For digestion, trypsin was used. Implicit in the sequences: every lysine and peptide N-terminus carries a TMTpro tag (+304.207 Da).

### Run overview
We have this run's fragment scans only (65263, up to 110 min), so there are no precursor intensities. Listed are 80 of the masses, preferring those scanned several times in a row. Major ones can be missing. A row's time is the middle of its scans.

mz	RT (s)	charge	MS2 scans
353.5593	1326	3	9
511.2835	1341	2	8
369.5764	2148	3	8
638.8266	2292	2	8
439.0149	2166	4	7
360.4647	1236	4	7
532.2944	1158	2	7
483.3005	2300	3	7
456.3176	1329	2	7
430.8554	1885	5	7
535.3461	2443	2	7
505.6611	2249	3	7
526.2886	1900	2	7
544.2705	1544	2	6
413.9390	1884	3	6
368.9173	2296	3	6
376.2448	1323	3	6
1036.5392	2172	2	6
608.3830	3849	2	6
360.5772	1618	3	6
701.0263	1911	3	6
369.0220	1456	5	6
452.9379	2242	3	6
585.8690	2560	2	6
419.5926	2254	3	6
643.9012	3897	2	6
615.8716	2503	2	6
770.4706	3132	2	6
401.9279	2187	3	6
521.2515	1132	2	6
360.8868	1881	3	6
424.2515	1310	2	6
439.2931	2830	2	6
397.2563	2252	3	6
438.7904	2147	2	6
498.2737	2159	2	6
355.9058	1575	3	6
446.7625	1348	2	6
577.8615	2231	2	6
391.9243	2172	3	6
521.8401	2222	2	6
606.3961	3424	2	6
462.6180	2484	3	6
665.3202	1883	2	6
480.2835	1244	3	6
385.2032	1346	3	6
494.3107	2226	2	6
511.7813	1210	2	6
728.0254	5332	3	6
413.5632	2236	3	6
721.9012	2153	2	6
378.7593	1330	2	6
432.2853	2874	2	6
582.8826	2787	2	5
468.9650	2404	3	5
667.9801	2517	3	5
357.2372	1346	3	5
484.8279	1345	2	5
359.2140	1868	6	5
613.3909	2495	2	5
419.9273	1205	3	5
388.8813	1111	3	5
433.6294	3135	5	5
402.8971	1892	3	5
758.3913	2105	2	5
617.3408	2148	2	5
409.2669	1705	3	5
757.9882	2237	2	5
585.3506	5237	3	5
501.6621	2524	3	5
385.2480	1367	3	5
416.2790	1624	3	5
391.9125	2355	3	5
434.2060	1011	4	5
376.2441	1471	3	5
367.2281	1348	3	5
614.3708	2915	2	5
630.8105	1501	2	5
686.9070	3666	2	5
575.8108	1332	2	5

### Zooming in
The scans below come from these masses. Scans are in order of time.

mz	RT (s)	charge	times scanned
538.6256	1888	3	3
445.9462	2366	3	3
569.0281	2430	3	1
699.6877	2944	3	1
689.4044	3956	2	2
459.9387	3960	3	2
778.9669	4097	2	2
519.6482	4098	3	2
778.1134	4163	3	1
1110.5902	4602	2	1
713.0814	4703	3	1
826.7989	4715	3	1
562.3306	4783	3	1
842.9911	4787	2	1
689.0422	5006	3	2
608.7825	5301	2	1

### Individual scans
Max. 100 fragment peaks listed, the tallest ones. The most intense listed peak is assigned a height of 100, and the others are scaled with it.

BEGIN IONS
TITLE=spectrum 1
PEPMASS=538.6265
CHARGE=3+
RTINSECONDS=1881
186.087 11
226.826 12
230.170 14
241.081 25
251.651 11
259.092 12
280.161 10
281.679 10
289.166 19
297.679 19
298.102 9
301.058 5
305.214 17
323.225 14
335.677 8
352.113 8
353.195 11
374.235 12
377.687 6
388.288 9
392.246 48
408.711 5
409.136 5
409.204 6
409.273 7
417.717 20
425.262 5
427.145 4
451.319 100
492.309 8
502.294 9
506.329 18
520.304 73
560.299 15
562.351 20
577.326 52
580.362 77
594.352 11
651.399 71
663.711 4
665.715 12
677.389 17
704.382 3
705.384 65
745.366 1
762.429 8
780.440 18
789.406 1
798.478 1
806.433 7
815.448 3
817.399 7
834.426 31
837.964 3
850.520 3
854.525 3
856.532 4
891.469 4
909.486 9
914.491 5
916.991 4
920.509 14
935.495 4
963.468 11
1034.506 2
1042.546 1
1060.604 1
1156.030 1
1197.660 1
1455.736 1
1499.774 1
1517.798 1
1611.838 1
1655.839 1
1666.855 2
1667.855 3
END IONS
Explained peaks: 451.319 (y1), 580.362 (y2), 651.399 (y3), 780.440 (y4), 909.486 (y5), 392.246 (b1), 520.304 (b2), 577.326 (b3), 705.384 (b4), 834.426 (b5), 963.468 (b6), 1034.506 (b7), 562.351 (y2-H2O), 281.679 (y2-H2O++), 762.429 (y4-H2O), 891.469 (y5-H2O), 502.294 (b2-H2O), 560.299 (b3-NH3), 817.399 (b5-NH3), 492.309 (a2), 677.389 (a4), 806.433 (a5), 186.087 (internal QG), 241.081 (internal EE-H2O), 259.092 (internal EE), 305.214 (whole tag)
Peptide call: SQGQEEAEK
ID confidence: almost certain

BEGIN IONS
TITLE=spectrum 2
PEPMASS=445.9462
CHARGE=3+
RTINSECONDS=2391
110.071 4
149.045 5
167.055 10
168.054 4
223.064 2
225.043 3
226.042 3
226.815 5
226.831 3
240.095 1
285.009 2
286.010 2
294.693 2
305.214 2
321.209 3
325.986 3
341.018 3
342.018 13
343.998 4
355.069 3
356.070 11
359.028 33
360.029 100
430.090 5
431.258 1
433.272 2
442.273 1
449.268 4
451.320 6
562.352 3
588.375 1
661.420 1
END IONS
Explained peaks: -
Peptide call: no peptide assigned

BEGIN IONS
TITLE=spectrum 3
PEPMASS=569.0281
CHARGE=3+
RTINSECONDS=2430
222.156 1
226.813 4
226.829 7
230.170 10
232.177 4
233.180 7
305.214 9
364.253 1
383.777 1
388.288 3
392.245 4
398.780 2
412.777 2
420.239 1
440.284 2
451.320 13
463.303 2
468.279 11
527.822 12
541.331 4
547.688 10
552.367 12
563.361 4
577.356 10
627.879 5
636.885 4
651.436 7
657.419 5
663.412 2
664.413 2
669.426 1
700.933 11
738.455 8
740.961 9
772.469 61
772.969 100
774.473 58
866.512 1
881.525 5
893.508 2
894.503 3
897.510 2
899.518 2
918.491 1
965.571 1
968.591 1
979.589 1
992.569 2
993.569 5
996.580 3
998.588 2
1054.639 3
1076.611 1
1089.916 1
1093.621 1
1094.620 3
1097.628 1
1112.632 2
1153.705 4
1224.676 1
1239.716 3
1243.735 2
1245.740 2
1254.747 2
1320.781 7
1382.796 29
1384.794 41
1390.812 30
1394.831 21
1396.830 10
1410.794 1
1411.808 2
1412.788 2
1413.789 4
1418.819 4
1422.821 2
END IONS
Explained peaks: 451.320 (y1), 552.367 (y2), 651.436 (y3), 881.525 (y5), 657.419 (y6++), 392.245 (b1), 412.777 (b2++), 463.303 (b3++), 1054.639 (b4), 527.822 (b4++), 1153.705 (b5), 577.356 (b5++), 1254.747 (b6), 627.879 (b6++), 364.253 (a1), 305.214 (whole tag)
Peptide call: SKTEVTK
ID confidence: highly likely

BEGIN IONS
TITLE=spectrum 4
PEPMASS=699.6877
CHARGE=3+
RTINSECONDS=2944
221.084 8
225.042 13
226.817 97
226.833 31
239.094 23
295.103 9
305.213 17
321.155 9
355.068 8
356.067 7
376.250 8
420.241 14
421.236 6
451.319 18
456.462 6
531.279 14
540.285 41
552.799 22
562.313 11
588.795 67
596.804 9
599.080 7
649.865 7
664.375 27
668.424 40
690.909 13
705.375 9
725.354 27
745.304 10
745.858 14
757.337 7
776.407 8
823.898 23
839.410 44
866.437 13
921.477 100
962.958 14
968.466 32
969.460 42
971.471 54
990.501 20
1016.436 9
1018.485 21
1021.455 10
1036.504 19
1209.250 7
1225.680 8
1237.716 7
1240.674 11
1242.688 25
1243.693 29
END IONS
Explained peaks: 664.375 (y6), 921.477 (y9), 1036.504 (y10), 596.804 (y11++), 725.354 (y14++), 839.410 (y16++), 420.241 (b1), 705.375 (b4), 776.407 (b5), 531.279 (b7++), 588.795 (b8++), 745.858 (b12++), 823.898 (b14++), 321.155 (y2-NH3), 1018.485 (y10-H2O), 305.213 (whole tag)
Peptide call: DVEGAERN(deam)GAEGVGLYR
ID confidence: almost certain

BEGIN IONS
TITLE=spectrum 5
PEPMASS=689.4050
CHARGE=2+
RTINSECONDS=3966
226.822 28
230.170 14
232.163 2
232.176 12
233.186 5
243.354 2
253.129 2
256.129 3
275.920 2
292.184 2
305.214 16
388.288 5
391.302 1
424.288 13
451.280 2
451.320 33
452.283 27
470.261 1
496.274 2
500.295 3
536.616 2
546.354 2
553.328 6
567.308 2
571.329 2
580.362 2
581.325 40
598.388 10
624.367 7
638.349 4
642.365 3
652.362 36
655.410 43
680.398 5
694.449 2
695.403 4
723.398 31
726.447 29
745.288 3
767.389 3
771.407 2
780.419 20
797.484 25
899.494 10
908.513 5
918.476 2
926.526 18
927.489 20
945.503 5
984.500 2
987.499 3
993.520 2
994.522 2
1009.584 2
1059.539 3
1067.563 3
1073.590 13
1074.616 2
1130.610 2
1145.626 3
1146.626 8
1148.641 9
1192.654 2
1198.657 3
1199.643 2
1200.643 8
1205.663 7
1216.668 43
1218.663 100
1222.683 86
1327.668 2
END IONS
Explained peaks: 451.320 (y1), 598.388 (y2), 655.410 (y3), 726.447 (y4), 797.484 (y5), 926.526 (y6), 452.283 (b1), 581.325 (b2), 652.362 (b3), 723.398 (b4), 780.419 (b5), 927.489 (b6), 908.513 (y6-H2O), 424.288 (a1), 553.328 (a2), 624.367 (a3), 695.403 (a4), 899.494 (a6), 680.398 (p-H2O++), 305.214 (whole tag)
Peptide call: FEAAGFK
ID confidence: almost certain

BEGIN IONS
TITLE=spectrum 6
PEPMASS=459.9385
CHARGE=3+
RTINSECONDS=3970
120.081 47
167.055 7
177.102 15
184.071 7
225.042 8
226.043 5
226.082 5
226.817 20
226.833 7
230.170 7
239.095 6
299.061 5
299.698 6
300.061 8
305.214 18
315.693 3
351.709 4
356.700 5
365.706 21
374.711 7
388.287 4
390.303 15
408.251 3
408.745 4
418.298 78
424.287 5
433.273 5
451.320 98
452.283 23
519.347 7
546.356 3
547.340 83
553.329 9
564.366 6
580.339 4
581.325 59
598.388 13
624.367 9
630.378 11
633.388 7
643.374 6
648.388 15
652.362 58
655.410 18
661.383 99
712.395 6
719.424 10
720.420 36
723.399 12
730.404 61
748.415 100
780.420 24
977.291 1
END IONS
Same neutral mass as scan 5, at another charge and at about the same time. Recurring here: that scan's b1, b2, b3, b4, b5, y1, y2 and y3.
Explained peaks: 451.320 (y1), 598.388 (y2), 299.698 (y2++), 655.410 (y3), 452.283 (b1), 581.325 (b2), 652.362 (b3), 723.399 (b4), 780.420 (b5), 424.287 (a1), 553.329 (a2), 624.367 (a3), 120.081 (F immonium), 305.214 (whole tag)
Peptide call: FEAAGFK
ID confidence: almost certain

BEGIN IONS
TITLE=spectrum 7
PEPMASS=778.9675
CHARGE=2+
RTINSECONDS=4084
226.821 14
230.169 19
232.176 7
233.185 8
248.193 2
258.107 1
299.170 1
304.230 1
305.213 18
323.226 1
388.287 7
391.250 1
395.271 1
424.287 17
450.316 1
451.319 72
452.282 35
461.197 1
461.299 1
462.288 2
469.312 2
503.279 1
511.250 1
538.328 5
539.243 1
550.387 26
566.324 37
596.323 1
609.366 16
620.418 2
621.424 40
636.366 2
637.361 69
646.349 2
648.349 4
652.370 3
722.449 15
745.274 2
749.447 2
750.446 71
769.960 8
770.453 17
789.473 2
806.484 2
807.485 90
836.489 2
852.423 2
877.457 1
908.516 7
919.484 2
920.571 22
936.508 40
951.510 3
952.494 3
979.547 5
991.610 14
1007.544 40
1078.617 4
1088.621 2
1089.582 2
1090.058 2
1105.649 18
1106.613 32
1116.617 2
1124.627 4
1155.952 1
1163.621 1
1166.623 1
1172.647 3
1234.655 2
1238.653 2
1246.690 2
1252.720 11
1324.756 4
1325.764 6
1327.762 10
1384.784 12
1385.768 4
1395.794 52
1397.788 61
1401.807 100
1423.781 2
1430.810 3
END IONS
Explained peaks: 451.319 (y1), 550.387 (y2), 621.424 (y3), 807.485 (y5), 920.571 (y6), 991.610 (y7), 1105.649 (y8), 452.282 (b1), 566.324 (b2), 637.361 (b3), 750.446 (b4), 936.508 (b6), 1007.544 (b7), 1106.613 (b8), 919.484 (b6-NH3), 1089.582 (b8-NH3), 424.287 (a1), 538.328 (a2), 609.366 (a3), 722.449 (a4), 908.516 (a6), 979.547 (a7), 1078.617 (a8), 769.960 (p-H2O++), 770.453 (p-NH3++), 258.107 (internal GEA), 299.170 (internal NAI), 305.213 (whole tag)
Peptide call: FNAIGEAVK
ID confidence: almost certain

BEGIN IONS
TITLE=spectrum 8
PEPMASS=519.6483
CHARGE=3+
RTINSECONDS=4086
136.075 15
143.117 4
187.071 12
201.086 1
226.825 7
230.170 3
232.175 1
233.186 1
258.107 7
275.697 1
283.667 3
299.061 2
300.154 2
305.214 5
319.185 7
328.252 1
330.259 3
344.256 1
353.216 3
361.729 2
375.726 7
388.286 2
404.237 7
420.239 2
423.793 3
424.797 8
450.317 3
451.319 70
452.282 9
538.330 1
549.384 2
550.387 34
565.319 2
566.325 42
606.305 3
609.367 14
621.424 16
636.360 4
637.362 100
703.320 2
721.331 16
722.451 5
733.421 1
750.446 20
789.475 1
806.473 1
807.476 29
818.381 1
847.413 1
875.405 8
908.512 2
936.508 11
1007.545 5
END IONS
The same neutral mass as scan 7, at another charge and at about the same time. Shared peaks include that scan's b2, b3, b4, b6, b7, y1, y2 and y3.
Explained peaks: 451.319 (y1), 550.387 (y2), 275.697 (y2++), 621.424 (y3), 452.282 (b1), 566.325 (b2), 637.362 (b3), 750.446 (b4), 936.508 (b6), 1007.545 (b7), 789.475 (y5-H2O), 733.421 (b4-NH3), 538.330 (a2), 609.367 (a3), 722.451 (a4), 908.512 (a6), 187.071 (internal GE), 201.086 (internal EA), 258.107 (internal GEA), 300.154 (internal IGE), 305.214 (whole tag)
Peptide call: FNAIGEAVK
ID confidence: almost certain

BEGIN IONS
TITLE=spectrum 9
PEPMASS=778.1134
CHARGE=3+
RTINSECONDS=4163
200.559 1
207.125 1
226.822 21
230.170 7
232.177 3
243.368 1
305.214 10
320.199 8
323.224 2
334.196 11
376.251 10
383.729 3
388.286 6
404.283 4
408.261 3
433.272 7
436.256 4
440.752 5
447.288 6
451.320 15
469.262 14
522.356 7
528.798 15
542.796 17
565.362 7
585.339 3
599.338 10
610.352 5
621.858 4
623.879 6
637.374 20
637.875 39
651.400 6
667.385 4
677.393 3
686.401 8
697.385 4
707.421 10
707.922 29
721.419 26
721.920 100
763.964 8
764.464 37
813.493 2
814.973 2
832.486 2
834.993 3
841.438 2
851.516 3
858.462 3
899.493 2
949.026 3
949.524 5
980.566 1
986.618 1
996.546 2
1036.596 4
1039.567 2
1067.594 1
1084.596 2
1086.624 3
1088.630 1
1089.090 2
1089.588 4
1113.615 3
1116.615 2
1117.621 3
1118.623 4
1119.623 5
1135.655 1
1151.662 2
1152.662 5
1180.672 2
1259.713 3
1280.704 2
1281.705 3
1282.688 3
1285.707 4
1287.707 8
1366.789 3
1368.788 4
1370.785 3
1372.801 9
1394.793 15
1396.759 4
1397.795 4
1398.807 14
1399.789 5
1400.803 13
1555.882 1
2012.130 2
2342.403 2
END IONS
Explained peaks: 451.320 (y1), 522.356 (y2), 651.400 (y3), 851.516 (y5), 1036.596 (y8), 1135.655 (y9), 433.272 (b1), 667.385 (b3), 334.196 (b3++), 383.729 (b4++), 440.752 (b5++), 469.262 (b6++), 1084.596 (b7), 542.796 (b7++), 599.338 (b8++), 697.385 (b11-NH3++), 305.214 (whole tag)
Peptide call: QPHVNGFLVGGASLEAK
ID confidence: almost certain

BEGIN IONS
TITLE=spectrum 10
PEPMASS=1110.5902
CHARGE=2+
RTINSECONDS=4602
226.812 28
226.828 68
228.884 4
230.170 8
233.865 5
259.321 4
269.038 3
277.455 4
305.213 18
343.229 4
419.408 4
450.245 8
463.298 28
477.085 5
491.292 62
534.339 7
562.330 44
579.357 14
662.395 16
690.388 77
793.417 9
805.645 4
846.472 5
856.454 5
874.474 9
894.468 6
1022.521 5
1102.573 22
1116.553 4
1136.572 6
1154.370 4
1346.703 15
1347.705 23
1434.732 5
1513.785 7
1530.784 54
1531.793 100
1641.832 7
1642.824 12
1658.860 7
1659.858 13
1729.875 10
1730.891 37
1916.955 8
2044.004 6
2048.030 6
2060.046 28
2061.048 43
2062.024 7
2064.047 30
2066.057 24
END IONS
Explained peaks: 450.245 (y3), 793.417 (y6), 894.468 (y7), 1022.521 (y8), 1136.572 (y9), 1346.703 (y11), 1530.784 (y13), 1658.860 (y14), 1729.875 (y15), 491.292 (b1), 562.330 (b2), 690.388 (b3), 874.474 (b5), 1641.832 (y14-NH3), 856.454 (b5-H2O), 463.298 (a1), 534.339 (a2), 662.395 (a3), 846.472 (a5), 305.213 (whole tag), 1347.705 (y11 iso1), 1531.793 (y13 iso1), 1642.824 (y14-NH3 iso1), 1659.858 (y14 iso1)
Peptide call: WAQPSPINQTTEIFQR
ID confidence: almost certain

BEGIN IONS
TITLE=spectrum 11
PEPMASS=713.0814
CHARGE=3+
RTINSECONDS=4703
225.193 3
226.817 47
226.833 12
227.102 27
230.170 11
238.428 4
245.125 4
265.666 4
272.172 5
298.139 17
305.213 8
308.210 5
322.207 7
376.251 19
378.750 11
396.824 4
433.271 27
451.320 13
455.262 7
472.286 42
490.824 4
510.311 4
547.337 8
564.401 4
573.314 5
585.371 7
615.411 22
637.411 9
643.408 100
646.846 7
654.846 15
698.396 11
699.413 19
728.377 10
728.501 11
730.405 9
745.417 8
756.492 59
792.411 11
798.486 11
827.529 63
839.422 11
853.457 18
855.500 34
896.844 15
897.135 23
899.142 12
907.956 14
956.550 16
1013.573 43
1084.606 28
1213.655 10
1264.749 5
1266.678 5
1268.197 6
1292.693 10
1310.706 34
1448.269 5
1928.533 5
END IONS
Explained peaks: 472.286 (y4), 585.371 (y5), 699.413 (y6), 798.486 (y7), 855.500 (y8), 956.550 (y9), 1013.573 (y10), 1084.606 (y11), 1213.655 (y12), 1310.706 (y13), 376.251 (b1), 433.271 (b2), 643.408 (b4), 756.492 (b5), 827.529 (b6), 245.125 (y2-NH3), 455.262 (y4-NH3), 1292.693 (y13-H2O), 646.846 (y13-H2O++), 615.411 (a4), 728.501 (a5), 227.102 (internal PE), 298.139 (internal APE), 305.213 (whole tag)
Peptide call: AGPLLAPEAGTGVNIPLSR
ID confidence: almost certain

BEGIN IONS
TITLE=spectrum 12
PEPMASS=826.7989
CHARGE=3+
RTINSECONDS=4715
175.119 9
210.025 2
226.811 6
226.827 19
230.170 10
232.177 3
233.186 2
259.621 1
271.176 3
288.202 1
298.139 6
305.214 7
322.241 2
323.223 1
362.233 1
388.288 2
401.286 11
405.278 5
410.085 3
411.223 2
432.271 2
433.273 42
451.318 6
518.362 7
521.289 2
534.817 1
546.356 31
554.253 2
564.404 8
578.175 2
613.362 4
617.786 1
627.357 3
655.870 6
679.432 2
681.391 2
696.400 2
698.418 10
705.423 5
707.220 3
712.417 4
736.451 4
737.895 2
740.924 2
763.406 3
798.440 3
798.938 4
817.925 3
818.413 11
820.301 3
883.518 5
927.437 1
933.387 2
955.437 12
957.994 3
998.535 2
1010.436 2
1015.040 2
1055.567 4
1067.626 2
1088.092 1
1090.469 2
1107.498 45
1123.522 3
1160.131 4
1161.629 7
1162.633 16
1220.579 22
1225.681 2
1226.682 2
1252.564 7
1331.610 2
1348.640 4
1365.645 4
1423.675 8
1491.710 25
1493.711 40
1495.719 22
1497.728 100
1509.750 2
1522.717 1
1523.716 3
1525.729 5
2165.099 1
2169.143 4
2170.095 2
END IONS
Explained peaks: 451.318 (y1), 564.404 (y2), 679.432 (y3), 736.451 (y4), 883.518 (y5), 998.535 (y6), 1055.567 (y7), 1225.681 (y9), 763.406 (y11++), 521.289 (b2), 1067.626 (b4), 627.357 (b5++), 655.870 (b6++), 712.417 (b7++), 740.924 (b8++), 798.440 (b9++), 957.994 (b12++), 305.214 (whole tag), 798.938 (b9++ iso1), 1226.682 (y9 iso1)
Peptide call: SEKNWGIGDFGDLK
ID confidence: highly likely

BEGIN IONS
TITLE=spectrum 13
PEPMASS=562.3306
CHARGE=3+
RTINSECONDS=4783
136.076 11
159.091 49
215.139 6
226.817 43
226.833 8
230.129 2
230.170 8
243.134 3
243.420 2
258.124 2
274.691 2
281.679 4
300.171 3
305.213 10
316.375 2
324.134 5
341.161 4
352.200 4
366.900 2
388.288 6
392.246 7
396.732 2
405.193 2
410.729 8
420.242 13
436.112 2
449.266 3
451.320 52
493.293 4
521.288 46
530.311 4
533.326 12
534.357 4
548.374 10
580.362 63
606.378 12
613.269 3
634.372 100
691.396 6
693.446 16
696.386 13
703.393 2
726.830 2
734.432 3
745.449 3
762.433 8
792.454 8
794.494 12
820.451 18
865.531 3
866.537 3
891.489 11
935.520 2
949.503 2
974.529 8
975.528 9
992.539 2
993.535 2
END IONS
Explained peaks: 451.320 (y1), 580.362 (y2), 693.446 (y3), 794.494 (y4), 865.531 (y5), 392.246 (b1), 521.288 (b2), 634.372 (b3), 820.451 (b4), 891.489 (b5), 992.539 (b6), 281.679 (y2-H2O++), 974.529 (b6-H2O), 493.293 (a2), 606.378 (a3), 792.454 (a4), 215.139 (internal TL), 230.129 (internal WA-CO), 243.134 (internal EL), 258.124 (internal WA), 300.171 (internal LW), 159.091 (W immonium), 305.213 (whole tag), 866.537 (y5 iso1), 975.528 (b6-H2O iso1)
Peptide call: SELWATLEK
ID confidence: almost certain

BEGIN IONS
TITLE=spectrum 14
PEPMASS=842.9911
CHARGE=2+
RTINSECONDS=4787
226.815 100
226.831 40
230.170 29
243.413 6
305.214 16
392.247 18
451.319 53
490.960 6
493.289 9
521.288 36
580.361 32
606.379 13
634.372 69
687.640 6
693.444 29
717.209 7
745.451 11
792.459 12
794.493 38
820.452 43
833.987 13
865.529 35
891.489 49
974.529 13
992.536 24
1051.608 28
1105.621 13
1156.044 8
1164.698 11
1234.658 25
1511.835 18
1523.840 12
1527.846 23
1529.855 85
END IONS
The same neutral mass as scan 13, in a different charge state and at about the same time. Recurring here: that scan's b4, b5, b6, y1, y2, y3, y4 and y5.
Explained peaks: 451.319 (y1), 580.361 (y2), 693.444 (y3), 794.493 (y4), 865.529 (y5), 1051.608 (y6), 1164.698 (y7), 392.247 (b1), 521.288 (b2), 634.372 (b3), 820.452 (b4), 891.489 (b5), 992.536 (b6), 1105.621 (b7), 1234.658 (b8), 974.529 (b6-H2O), 493.289 (a2), 606.379 (a3), 792.459 (a4), 833.987 (p-H2O++), 305.214 (whole tag)
Peptide call: SELWATLEK
ID confidence: almost certain

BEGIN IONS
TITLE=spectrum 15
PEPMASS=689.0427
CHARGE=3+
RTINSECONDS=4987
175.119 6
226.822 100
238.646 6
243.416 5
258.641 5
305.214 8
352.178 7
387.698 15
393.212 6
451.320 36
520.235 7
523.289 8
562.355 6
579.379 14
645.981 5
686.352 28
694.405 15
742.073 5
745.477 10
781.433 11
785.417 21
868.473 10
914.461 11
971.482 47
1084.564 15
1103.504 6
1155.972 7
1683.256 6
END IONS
Explained peaks: 451.320 (y1), 579.379 (y2), 694.405 (y3), 781.433 (y4), 868.473 (y5), 523.289 (b2), 686.352 (b3), 785.417 (b4), 914.461 (b5), 971.482 (b6), 1084.564 (b7), 562.355 (y2-NH3), 305.214 (whole tag)
Peptide call: MSYVEGLLSSN(deam)QK
ID confidence: almost certain

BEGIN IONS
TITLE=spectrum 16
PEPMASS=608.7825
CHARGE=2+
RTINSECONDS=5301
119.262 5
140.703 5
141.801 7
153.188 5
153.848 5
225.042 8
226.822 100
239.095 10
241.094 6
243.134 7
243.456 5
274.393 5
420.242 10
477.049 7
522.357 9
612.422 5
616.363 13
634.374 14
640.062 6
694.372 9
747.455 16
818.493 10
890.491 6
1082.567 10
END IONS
Explained peaks: -
Peptide call: no confident match

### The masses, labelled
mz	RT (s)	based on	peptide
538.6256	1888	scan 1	SQGQEEAEK
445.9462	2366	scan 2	unlabelled
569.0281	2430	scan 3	SKTEVTK
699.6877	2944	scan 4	DVEGAERN(deam)GAEGVGLYR
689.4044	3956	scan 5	FEAAGFK
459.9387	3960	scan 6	FEAAGFK
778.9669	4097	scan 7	FNAIGEAVK
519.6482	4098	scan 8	FNAIGEAVK
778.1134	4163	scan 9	QPHVNGFLVGGASLEAK
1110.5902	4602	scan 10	WAQPSPINQTTEIFQR
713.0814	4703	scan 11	AGPLLAPEAGTGVNIPLSR
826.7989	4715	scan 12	SEKNWGIGDFGDLK
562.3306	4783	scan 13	SELWATLEK
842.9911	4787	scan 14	SELWATLEK
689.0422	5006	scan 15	MSYVEGLLSSN(deam)QK
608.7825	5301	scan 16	unlabelled